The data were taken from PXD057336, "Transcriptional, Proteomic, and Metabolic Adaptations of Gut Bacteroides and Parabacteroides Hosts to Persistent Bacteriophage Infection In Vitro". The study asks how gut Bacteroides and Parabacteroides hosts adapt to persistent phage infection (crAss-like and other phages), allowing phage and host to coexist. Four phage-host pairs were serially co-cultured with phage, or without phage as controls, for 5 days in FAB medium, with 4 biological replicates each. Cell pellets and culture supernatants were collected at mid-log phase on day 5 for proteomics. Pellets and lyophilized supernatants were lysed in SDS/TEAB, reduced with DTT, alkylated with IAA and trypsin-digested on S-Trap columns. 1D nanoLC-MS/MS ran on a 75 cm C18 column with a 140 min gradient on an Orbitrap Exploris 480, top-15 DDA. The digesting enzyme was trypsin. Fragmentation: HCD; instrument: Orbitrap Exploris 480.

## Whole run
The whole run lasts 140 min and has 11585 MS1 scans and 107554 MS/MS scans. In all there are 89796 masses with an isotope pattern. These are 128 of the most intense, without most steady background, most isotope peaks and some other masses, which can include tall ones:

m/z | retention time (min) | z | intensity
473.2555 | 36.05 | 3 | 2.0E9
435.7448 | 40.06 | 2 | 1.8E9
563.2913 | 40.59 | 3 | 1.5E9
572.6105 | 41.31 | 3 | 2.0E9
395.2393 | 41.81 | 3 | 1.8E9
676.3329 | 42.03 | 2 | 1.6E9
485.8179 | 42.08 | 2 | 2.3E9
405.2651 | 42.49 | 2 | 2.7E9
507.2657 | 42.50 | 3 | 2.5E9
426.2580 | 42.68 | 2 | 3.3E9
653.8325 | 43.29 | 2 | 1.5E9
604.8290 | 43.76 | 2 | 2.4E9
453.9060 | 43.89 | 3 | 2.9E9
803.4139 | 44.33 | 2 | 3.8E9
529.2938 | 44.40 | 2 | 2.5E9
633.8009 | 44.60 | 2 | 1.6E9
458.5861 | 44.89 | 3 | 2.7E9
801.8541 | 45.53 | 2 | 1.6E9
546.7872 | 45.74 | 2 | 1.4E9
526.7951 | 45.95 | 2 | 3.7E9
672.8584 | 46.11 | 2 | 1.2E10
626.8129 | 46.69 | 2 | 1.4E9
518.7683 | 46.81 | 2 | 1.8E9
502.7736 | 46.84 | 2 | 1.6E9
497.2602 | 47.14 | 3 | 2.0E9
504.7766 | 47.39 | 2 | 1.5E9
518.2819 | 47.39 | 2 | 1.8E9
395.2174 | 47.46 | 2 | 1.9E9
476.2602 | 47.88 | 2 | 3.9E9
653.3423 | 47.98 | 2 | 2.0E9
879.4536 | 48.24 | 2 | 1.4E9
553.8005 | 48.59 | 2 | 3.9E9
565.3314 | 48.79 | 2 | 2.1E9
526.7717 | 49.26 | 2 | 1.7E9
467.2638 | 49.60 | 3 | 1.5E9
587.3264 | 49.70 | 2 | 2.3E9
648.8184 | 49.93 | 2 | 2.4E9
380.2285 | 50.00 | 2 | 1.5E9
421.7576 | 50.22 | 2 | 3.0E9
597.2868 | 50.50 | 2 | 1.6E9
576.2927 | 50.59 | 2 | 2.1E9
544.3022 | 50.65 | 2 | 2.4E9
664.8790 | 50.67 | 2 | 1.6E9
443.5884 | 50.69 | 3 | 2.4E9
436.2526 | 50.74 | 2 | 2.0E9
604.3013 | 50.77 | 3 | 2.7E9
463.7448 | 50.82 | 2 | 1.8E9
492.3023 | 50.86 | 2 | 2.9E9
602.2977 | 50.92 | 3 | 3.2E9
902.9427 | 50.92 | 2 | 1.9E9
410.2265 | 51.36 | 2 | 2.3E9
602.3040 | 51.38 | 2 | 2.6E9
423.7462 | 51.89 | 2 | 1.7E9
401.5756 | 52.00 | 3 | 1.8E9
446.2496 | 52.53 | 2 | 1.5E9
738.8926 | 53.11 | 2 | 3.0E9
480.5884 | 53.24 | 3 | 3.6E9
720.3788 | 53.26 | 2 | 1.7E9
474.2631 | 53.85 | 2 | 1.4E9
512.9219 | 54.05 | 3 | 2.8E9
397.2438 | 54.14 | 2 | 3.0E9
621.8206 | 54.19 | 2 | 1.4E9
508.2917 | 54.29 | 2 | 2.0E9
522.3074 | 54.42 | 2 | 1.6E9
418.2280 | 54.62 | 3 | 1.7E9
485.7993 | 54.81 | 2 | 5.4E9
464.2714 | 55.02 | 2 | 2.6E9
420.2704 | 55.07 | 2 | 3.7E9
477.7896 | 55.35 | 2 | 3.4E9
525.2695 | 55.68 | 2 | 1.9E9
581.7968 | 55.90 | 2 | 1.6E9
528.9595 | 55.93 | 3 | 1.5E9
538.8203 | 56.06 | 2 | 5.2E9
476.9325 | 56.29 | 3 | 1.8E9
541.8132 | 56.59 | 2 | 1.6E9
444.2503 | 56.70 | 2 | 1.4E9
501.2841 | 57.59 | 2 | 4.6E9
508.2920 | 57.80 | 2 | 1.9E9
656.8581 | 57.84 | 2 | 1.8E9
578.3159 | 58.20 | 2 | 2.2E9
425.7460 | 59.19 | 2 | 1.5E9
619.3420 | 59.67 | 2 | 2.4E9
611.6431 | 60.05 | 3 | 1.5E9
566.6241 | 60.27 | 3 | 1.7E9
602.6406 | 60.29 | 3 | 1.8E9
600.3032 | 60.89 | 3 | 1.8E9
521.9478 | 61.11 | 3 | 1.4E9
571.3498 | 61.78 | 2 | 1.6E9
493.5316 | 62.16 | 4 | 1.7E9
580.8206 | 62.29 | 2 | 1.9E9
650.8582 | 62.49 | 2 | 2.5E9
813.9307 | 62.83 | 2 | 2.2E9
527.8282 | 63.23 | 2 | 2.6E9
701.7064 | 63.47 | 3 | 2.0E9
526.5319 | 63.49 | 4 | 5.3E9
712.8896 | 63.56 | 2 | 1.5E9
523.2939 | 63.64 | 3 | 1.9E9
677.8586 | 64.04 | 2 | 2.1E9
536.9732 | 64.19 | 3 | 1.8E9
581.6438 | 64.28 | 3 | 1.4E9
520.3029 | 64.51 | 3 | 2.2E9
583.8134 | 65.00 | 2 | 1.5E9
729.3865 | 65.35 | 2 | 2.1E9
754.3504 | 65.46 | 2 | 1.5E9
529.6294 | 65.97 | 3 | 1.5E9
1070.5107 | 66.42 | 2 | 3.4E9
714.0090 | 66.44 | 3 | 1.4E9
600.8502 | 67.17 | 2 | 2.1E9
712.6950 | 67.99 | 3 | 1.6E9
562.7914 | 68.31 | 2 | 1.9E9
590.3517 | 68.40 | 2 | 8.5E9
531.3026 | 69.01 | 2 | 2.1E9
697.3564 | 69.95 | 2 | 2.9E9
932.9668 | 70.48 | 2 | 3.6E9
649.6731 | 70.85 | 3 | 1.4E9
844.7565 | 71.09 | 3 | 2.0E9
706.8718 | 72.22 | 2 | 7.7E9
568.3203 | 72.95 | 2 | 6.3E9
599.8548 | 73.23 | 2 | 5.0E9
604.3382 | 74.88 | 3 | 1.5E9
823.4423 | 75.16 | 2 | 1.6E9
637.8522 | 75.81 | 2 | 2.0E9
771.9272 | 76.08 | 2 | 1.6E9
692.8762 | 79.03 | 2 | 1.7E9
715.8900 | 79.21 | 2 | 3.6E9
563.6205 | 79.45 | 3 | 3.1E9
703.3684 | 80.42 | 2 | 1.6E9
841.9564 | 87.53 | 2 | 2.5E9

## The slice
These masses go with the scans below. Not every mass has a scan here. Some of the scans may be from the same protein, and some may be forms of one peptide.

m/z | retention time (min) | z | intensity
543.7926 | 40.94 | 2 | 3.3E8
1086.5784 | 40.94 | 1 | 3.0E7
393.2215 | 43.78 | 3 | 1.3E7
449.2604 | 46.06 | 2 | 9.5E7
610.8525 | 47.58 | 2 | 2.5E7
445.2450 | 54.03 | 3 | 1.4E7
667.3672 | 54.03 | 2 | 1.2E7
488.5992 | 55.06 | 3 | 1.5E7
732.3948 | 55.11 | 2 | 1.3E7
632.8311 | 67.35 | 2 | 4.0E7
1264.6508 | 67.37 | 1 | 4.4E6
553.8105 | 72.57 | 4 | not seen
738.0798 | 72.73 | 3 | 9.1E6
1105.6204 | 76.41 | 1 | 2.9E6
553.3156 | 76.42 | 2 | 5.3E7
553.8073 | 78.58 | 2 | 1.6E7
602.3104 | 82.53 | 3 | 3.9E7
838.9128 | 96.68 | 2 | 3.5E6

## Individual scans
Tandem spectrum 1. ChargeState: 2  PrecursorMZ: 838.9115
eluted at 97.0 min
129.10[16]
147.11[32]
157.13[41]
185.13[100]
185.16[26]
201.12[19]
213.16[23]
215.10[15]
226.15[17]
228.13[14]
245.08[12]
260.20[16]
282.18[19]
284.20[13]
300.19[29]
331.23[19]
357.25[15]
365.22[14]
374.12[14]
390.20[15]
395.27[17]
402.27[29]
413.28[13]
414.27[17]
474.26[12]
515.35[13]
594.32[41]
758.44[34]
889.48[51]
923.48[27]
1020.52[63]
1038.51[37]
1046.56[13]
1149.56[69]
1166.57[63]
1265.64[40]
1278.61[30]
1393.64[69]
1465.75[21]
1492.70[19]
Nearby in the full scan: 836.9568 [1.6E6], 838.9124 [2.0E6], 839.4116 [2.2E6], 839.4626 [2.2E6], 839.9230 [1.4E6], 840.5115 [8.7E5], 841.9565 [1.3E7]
Fragment ions: 147.11 = y1 | 260.20 = y2 | 331.23 = y3 | 402.27 = y4 | 515.35 = y5 | 758.44 = y7 | 889.48 = y8 | 1020.52 = y9 | 1149.56 = y10 | 1278.61 = y11 | 1393.64 = y12 | 1492.70 = y13 | 185.13 = b2 | 284.20 = b3 | 129.10 = y1-H2O | 157.13 = a2 | 215.10 = internal VD | 245.08 = internal DE | 374.12 = internal DEE
Match: LAVDEEMMNEIAAIK (99%)
Probably mixed in: VLSLVQDGYSIIAGDK (2+, m/z 839.46): 213.16 = b2 | 300.19 = b3 | 390.20 = y4 | 413.28 = b4 | 923.48 = y9 | 1038.51 = y10 | 1166.57 = y11 | 1265.64 = y12 | 1465.75 = y14

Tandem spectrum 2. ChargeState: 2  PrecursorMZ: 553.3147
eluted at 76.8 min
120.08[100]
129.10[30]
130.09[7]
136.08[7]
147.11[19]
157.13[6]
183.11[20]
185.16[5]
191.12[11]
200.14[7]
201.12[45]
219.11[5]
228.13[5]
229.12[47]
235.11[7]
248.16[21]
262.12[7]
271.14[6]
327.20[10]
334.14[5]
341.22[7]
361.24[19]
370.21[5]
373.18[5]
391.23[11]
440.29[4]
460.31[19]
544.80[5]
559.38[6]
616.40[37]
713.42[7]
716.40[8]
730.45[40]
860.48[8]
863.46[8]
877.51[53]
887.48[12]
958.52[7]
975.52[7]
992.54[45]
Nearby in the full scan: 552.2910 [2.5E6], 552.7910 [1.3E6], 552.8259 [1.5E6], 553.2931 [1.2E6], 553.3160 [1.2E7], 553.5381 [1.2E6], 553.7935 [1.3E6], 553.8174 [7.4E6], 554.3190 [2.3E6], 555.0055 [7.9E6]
Fragment ions: 147.11 = y1 | 248.16 = y2 | 361.24 = y3 | 460.31 = y4 | 559.38 = y5 | 616.40 = y6 | 730.45 = y7 | 877.51 = y8 | 992.54 = y9 | 229.12 = b2 | 129.10 = y1-H2O | 130.09 = y1-NH3 | 713.42 = y7-NH3 | 860.48 = y8-NH3 | 975.52 = y9-NH3 | 201.12 = a2 | 544.80 = parent-NH3^2 | 262.12 = internal FN | 271.14 = internal NGV | 370.21 = internal NGVV | 120.08 = imm(F)
Match: LDFNGVVLTK (99%)

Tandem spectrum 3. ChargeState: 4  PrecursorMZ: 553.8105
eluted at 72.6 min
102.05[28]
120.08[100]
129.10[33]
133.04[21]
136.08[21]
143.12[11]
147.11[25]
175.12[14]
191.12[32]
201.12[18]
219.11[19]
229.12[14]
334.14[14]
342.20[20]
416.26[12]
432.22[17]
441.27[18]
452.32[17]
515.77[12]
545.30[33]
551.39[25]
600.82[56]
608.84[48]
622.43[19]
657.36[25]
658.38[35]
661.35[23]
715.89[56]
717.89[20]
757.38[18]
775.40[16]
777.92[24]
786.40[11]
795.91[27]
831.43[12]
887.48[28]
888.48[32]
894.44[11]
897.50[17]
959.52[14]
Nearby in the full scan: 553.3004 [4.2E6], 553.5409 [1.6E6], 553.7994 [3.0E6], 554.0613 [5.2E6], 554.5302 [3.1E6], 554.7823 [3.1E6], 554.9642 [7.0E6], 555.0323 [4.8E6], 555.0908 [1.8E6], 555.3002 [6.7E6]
Fragment ions: 175.12 = y1 | 416.26 = y3 | 545.30 = y4 | 608.84 = y10^2 | 715.89 = y12^2 | 795.91 = y13^2 | 831.43 = y14^2 | 452.32 = b4 | 551.39 = b5 | 622.43 = b6 | 777.92 = b14^2 | 102.05 = imm(E) | 133.04 = imm(C(cam)) | 136.08 = imm(Y)
Match: KPLLVAC[+57.0215]DVYRPAAIEQLR (99%)

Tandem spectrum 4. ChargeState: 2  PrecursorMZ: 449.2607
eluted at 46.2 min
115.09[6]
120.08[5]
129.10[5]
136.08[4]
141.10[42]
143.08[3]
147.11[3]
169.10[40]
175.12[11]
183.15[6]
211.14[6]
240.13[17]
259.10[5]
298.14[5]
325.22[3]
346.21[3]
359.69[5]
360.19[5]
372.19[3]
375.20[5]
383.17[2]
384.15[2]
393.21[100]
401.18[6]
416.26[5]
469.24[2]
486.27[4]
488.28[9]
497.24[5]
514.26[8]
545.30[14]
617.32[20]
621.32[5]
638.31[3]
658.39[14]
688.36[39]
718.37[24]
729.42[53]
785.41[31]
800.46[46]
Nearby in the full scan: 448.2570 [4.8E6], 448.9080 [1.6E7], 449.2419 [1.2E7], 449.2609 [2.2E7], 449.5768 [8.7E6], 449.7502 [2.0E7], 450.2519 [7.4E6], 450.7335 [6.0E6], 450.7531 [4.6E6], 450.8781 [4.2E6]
Against scan 3, the neutral mass is about 1314.71 Da lighter. The peaks in common include scan 3's y1, y3 and y4.
Fragment ions: 175.12 = y1 | 416.26 = y3 | 545.30 = y4 | 658.39 = y5 | 729.42 = y6 | 800.46 = y7 | 169.10 = b2 | 240.13 = b3 | 141.10 = a2 | 115.09 = internal AA-CO | 143.08 = internal AA
Match: PAAIEQLR (99%)

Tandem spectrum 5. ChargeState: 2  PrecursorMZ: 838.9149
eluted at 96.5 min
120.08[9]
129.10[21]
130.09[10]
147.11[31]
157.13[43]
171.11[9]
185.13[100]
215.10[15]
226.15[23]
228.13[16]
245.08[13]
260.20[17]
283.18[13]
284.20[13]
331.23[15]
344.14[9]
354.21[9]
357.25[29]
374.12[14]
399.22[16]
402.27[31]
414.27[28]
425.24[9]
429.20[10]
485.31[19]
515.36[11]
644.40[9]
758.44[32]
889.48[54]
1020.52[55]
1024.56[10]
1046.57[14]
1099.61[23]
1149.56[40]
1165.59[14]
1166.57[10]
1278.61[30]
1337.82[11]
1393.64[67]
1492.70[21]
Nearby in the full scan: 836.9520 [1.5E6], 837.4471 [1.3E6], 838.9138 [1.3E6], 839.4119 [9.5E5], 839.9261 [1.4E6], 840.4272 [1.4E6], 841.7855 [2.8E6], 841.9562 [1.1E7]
The same precursor as scan 1. Shared peaks include that scan's y5, y7, y8, y9, y10, y11, y12 and y13.
Fragment ions: 147.11 = y1 | 260.20 = y2 | 331.23 = y3 | 402.27 = y4 | 515.36 = y5 | 644.40 = y6 | 758.44 = y7 | 889.48 = y8 | 1020.52 = y9 | 1149.56 = y10 | 1278.61 = y11 | 1393.64 = y12 | 1492.70 = y13 | 185.13 = b2 | 284.20 = b3 | 399.22 = b4 | 129.10 = y1-H2O | 130.09 = y1-NH3 | 157.13 = a2 | 171.11 = internal AV | 215.10 = internal VD | 245.08 = internal DE | 344.14 = internal VDE | 374.12 = internal DEE
Match: LAVDEEMMNEIAAIK (99%)

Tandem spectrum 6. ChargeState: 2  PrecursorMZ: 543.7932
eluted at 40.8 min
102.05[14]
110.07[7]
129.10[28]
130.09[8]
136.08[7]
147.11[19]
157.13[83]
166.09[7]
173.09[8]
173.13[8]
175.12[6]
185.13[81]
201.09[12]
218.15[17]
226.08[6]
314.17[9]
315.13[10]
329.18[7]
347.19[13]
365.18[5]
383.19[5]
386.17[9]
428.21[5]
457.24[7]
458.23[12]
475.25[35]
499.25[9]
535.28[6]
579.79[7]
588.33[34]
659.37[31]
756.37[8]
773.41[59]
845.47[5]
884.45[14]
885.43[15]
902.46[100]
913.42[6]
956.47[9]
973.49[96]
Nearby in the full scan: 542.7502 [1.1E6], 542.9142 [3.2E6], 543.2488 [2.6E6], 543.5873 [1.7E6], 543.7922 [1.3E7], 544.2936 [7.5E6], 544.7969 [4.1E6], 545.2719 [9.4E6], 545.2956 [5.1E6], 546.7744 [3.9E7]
Fragment ions: 147.11 = y1 | 218.15 = y2 | 347.19 = y3 | 475.25 = y4 | 588.33 = y5 | 659.37 = y6 | 773.41 = y7 | 902.46 = y8 | 973.49 = y9 | 185.13 = b2 | 314.17 = b3 | 428.21 = b4 | 499.25 = b5 | 129.10 = y1-H2O | 130.09 = y1-NH3 | 329.18 = y3-H2O | 457.24 = y4-H2O | 458.23 = y4-NH3 | 884.45 = y8-H2O | 885.43 = y8-NH3 | 956.47 = y9-NH3 | 157.13 = a2 | 173.09 = internal AE-CO | 201.09 = internal AE | 315.13 = internal AEN | 386.17 = internal AENA | 102.05 = imm(E)
Match: IAENAIQEAK (99%)

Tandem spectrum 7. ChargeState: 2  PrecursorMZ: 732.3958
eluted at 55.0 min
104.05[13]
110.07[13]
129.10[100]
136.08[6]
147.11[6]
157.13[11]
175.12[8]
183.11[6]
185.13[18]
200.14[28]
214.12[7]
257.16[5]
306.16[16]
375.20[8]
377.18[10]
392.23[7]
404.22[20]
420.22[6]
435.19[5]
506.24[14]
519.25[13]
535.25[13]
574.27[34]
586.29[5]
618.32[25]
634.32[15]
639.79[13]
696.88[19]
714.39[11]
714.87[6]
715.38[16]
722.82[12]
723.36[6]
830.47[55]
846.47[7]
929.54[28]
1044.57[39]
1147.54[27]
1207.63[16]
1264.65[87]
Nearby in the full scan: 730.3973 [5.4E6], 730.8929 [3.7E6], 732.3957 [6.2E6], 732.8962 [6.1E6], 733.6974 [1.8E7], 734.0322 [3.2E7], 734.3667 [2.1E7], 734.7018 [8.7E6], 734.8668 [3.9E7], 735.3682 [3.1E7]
Fragment ions: 175.12 = y1 | 404.22 = y4 | 519.25 = y5 | 618.32 = y6 | 830.47 = y8 | 929.54 = y9 | 1044.57 = y10 | 1207.63 = y11 | 1264.65 = y12 | 696.88 = y13^2 | 200.14 = b2 | 257.16 = b3 | 420.22 = b4 | 535.25 = b5 | 634.32 = b6 | 846.47 = b8 | 183.11 = b2-NH3 | 715.38 = b7-H2O | 392.23 = a4 | 435.19 = internal GYDV | 136.08 = imm(Y)
Match: AKGYDVVIVDTAGR (99%)

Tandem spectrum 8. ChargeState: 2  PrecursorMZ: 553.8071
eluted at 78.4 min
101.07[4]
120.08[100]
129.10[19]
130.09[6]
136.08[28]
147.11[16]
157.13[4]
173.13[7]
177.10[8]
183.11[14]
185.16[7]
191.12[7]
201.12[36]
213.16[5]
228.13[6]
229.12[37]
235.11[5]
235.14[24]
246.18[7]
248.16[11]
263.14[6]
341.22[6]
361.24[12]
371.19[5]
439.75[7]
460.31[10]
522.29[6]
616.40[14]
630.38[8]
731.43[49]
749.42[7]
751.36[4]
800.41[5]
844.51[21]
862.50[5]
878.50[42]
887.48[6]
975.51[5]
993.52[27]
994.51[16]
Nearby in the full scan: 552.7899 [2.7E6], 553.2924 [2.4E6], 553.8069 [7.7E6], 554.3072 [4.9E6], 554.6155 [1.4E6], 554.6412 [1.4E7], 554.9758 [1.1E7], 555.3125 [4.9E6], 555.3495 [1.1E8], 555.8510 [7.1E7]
Compared with scan 2, the neutral mass is about 0.98 Da heavier. Shared peaks include scan 2's b2, y1, y2, y3, y4 and y6. Moved by the same mass: that scan's y7 to 731.43, y8 to 878.50, y9 to 993.52.
Fragment ions: 147.11 = y1 | 248.16 = y2 | 361.24 = y3 | 460.31 = y4 | 616.40 = y6 | 731.43 = y7 | 878.50 = y8 | 439.75 = y8^2 | 993.52 = y9 | 229.12 = b2 | 129.10 = y1-H2O | 130.09 = y1-NH3 | 975.51 = y9-H2O | 201.12 = a2 | 185.16 = internal VL-CO | 213.16 = internal VL | 371.19 = internal N[+0.9840]GVV | 120.08 = imm(F)
Match: LDFN[+0.9840]GVVLTK (99%)

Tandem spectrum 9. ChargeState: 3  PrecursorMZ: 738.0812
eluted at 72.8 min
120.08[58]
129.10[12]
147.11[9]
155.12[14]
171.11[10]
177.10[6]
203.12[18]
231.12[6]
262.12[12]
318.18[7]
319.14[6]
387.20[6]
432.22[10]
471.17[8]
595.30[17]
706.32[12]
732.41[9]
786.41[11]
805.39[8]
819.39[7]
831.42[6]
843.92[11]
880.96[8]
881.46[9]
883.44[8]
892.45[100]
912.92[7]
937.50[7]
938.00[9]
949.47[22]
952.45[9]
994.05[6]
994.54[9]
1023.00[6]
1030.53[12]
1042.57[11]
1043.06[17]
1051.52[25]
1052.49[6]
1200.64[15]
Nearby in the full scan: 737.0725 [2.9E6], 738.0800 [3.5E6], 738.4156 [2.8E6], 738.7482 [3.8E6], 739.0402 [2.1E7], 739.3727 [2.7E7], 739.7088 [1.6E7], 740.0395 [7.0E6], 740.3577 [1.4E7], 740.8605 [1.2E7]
Fragment ions: 831.42 = y14^2 | 880.96 = y15^2 | 937.50 = y16^2 | 994.05 = y17^2 | 1042.57 = y18^2 | 732.41 = parent-NH3^3 | 881.46 = y15^2+i | 938.00 = y16^2+i | 994.54 = y17^2+i
Match: KPLLVAC[+57.0215]DVYRPAAIEQLR (90%)
Probably mixed in: IGFNPDEEIGLGAHKFDVEK (3+, m/z 739.04): 147.11 = y1 | 171.11 = b2 | 318.18 = b3 | 432.22 = b4 | 1030.53 = y9 | 1200.64 = y11

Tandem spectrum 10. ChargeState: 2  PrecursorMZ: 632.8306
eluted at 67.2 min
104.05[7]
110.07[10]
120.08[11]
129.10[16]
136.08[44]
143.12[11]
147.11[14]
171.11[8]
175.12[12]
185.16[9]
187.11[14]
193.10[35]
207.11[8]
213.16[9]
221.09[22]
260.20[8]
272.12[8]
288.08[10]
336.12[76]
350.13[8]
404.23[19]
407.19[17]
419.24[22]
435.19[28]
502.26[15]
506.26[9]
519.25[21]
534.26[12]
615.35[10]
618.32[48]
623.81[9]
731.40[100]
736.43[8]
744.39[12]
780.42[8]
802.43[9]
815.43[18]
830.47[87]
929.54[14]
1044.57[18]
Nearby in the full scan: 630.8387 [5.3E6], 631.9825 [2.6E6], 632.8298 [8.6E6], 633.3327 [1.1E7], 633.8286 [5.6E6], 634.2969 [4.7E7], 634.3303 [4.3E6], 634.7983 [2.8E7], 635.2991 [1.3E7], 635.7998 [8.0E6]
Against scan 7, the neutral mass is about 199.13 Da lighter. The peaks in common include scan 7's y1, y4, y5, y6, y8, y9 and y10. Moved by the same mass: that scan's b4 to 221.09 (b2 here), b5 to 336.12 (b3 here), b6 to 435.19 (b4 here).
Fragment ions: 175.12 = y1 | 404.23 = y4 | 519.25 = y5 | 618.32 = y6 | 731.40 = y7 | 830.47 = y8 | 929.54 = y9 | 1044.57 = y10 | 221.09 = b2 | 336.12 = b3 | 435.19 = b4 | 534.26 = b5 | 193.10 = a2 | 407.19 = a4 | 506.26 = a5 | 185.16 = internal VI-CO | 213.16 = internal VI | 136.08 = imm(Y)
Match: GYDVVIVDTAGR (99%)
Probably mixed in: GIM[+15.9949]MAELPTER (2+, m/z 632.31): 171.11 = b2 | 502.26 = y4 | 615.35 = y5 | 744.39 = y6 | 815.43 = y7

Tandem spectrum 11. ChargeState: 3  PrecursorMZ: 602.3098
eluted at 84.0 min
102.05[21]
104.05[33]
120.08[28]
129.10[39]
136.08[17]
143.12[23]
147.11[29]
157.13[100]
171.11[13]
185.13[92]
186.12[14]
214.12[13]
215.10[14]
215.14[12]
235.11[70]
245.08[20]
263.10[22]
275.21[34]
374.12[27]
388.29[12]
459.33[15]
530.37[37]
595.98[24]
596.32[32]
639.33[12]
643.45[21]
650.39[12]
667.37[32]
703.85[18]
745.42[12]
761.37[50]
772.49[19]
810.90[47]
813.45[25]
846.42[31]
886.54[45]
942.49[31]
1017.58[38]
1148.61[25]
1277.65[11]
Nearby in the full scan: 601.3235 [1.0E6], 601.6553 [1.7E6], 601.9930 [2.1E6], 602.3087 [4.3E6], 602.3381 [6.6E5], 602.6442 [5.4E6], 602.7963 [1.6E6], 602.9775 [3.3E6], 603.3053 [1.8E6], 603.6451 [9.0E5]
Against scan 5, the neutral mass is about 128.09 Da heavier. Shared peaks include that scan's b2 and y1. Shifted by that mass: that scan's y2 to 388.29 (y3 here), y3 to 459.33 (y4 here), y4 to 530.37 (y5 here), y5 to 643.45 (y6 here), y6 to 772.49 (y7 here).
Fragment ions: 147.11 = y1 | 275.21 = y2 | 388.29 = y3 | 459.33 = y4 | 530.37 = y5 | 643.45 = y6 | 772.49 = y7 | 886.54 = y8 | 1017.58 = y9 | 1148.61 = y10 | 1277.65 = y11 | 639.33 = y11^2 | 703.85 = y12^2 | 761.37 = y13^2 | 810.90 = y14^2 | 846.42 = y15^2 | 185.13 = b2 | 129.10 = y1-H2O | 157.13 = a2 | 143.12 = internal AV-CO | 171.11 = internal AV | 215.10 = internal VD | 245.08 = internal DE | 374.12 = internal DEE | 102.05 = imm(E) | 104.05 = imm(M)
Match: LAVDEEMMNEIAAIKK (99%)

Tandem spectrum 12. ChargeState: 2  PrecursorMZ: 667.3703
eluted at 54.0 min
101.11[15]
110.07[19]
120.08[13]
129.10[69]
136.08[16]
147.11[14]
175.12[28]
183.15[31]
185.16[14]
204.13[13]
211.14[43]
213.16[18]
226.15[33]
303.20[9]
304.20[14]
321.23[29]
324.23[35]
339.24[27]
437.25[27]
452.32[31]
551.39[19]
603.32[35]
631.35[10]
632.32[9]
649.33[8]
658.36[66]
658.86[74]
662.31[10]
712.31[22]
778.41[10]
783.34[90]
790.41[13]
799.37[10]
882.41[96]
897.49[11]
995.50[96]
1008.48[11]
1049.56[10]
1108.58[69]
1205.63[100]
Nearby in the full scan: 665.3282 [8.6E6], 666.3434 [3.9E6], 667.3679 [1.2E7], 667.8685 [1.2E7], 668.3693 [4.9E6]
Against scan 3, this peptide measures about 878.49 Da lighter. Recurring here: scan 3's b4, b5 and y1.
Fragment ions: 175.12 = y1 | 437.25 = y3 | 712.31 = y5 | 783.34 = y6 | 882.41 = y7 | 995.50 = y8 | 1108.58 = y9 | 1205.63 = y10 | 603.32 = y10^2 | 226.15 = b2 | 339.24 = b3 | 452.32 = b4 | 551.39 = b5 | 897.49 = b8 | 321.23 = b3-H2O | 303.20 = b6-NH3^2 | 101.11 = a1 | 658.36 = parent-H2O^2 | 658.86 = parent-NH3^2 | 183.15 = internal PL-CO | 185.16 = internal LV-CO | 211.14 = internal PL | 213.16 = internal LV | 324.23 = internal PLL | 136.08 = imm(Y)
Match: KPLLVAC[+57.0215]DVYR (99%)

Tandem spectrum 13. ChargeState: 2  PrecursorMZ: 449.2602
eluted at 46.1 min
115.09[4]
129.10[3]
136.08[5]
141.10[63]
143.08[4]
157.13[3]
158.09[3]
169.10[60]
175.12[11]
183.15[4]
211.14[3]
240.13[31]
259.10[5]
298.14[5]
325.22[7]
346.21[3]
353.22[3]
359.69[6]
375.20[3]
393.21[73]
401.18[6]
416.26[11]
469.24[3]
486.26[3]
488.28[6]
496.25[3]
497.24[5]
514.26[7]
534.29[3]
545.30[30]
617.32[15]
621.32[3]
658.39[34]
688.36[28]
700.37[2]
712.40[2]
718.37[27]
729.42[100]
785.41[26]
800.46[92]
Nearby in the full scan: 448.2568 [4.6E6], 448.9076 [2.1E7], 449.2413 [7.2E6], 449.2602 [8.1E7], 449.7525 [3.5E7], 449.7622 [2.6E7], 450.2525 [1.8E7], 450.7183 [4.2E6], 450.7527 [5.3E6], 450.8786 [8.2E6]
The same precursor as scan 4 and at about the same time. The peaks in common include that scan's b2, b3, y1, y3, y4, y5, y6 and y7.
Fragment ions: 175.12 = y1 | 416.26 = y3 | 545.30 = y4 | 658.39 = y5 | 729.42 = y6 | 800.46 = y7 | 169.10 = b2 | 240.13 = b3 | 353.22 = b4 | 158.09 = y1-NH3 | 712.40 = y6-NH3 | 141.10 = a2 | 325.22 = a4 | 115.09 = internal AA-CO | 143.08 = internal AA
Match: PAAIEQLR (99%)

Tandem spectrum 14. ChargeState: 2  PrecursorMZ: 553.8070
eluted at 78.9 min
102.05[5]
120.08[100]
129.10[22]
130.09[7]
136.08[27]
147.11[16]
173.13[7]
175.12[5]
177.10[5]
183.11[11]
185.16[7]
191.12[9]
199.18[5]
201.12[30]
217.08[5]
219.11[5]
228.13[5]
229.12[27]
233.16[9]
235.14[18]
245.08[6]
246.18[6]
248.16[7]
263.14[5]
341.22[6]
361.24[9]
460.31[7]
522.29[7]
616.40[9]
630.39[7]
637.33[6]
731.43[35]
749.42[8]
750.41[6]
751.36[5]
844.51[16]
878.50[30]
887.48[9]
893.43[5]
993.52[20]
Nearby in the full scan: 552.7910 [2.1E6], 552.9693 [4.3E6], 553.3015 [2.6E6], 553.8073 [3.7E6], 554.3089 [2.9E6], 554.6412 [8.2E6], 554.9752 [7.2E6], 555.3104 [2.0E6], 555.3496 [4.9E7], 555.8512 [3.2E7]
Same precursor as scan 8 and at about the same time. Recurring here: that scan's y1, y2, y3, y4, y6, y7, y8 and y9.
Fragment ions: 147.11 = y1 | 248.16 = y2 | 361.24 = y3 | 460.31 = y4 | 616.40 = y6 | 731.43 = y7 | 878.50 = y8 | 993.52 = y9 | 229.12 = b2 | 129.10 = y1-H2O | 130.09 = y1-NH3 | 201.12 = a2 | 120.08 = imm(F)
Match: LDFN[+0.9840]GVVLTK (99%)

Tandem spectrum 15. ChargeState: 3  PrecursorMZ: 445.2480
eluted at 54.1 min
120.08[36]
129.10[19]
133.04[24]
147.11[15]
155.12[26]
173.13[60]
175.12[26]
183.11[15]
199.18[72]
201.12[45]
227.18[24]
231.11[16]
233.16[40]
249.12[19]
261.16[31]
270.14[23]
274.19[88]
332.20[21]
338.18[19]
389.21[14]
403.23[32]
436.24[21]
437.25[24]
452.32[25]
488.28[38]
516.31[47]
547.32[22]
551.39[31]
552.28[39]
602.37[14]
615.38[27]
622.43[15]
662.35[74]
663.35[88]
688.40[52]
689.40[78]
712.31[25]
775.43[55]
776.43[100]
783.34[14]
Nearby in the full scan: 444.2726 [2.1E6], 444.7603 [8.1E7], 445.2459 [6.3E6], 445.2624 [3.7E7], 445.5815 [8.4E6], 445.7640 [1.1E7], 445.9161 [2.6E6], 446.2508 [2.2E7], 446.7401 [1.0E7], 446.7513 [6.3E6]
Same neutral mass as scan 12, at another charge and at about the same time. The peaks in common include scan 12's b4, b5, y1, y3, y5 and y6.
Fragment ions: 175.12 = y1 | 338.18 = y2 | 437.25 = y3 | 552.28 = y4 | 712.31 = y5 | 783.34 = y6 | 452.32 = b4 | 551.39 = b5 | 622.43 = b6 | 133.04 = imm(C(cam))
Match: KPLLVAC[+57.0215]DVYR (90%)

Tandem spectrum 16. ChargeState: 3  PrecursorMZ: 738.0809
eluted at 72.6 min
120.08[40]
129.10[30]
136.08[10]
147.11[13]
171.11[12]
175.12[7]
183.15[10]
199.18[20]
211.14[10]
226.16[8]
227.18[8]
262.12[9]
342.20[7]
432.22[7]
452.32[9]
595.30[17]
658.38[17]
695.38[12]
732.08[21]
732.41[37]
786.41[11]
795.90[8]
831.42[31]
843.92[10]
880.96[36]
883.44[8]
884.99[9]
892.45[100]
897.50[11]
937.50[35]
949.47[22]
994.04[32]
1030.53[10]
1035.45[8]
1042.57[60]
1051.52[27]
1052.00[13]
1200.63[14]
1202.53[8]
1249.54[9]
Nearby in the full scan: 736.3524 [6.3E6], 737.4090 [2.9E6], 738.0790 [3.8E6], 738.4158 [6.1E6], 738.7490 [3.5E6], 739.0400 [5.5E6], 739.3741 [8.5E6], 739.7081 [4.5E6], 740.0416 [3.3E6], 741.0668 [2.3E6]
The same precursor as scan 9 and at about the same time. Recurring here: that scan's y14^2, y15^2, y16^2, y17^2 and y18^2.
Fragment ions: 175.12 = y1 | 795.90 = y13^2 | 831.42 = y14^2 | 880.96 = y15^2 | 937.50 = y16^2 | 994.04 = y17^2 | 1042.57 = y18^2 | 695.38 = y18^3 | 226.16 = b2 | 452.32 = b4 | 732.08 = parent-H2O^3 | 732.41 = parent-NH3^3 | 171.11 = internal VA | 183.15 = internal PL-CO | 199.18 = internal LL-CO | 211.14 = internal PL | 227.18 = internal LL | 136.08 = imm(Y)
Match: KPLLVAC[+57.0215]DVYRPAAIEQLR (99%)

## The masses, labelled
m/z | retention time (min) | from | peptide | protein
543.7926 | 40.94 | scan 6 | IAENAIQEAK | ffh
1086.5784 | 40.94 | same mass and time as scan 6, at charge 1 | IAENAIQEAK | ffh
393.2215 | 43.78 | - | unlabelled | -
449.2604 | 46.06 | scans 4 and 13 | PAAIEQLR | ffh
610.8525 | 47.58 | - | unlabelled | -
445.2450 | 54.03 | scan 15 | KPLLVAC[+57.0215]DVYR | ffh
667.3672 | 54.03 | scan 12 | KPLLVAC[+57.0215]DVYR | ffh
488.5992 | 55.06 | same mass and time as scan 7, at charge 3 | AKGYDVVIVDTAGR | ffh
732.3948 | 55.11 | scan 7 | AKGYDVVIVDTAGR | ffh
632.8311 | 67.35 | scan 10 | GYDVVIVDTAGR | ffh
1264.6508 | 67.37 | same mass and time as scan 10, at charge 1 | GYDVVIVDTAGR | ffh
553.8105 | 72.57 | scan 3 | KPLLVAC[+57.0215]DVYRPAAIEQLR | ffh
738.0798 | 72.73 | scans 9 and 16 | KPLLVAC[+57.0215]DVYRPAAIEQLR | ffh
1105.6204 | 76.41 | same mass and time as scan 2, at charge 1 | LDFNGVVLTK | ffh
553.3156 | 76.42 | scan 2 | LDFNGVVLTK | ffh
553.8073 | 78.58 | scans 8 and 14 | LDFN[+0.9840]GVVLTK | ffh
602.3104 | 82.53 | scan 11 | LAVDEEMMNEIAAIKK | ffh
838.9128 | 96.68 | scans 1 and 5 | LAVDEEMMNEIAAIK | ffh

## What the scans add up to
- Scans 1, 2, 3, 4, 5, 6, 7, 8, 9, 10, 11, 12, 13, 14, 15 and 16: 9 peptides of Signal recognition particle protein (ffh, A0A139KM24, Bacteroides intestinalis). These scans cover residues 130-148, 170-209 and 239-248 of its 439 residues.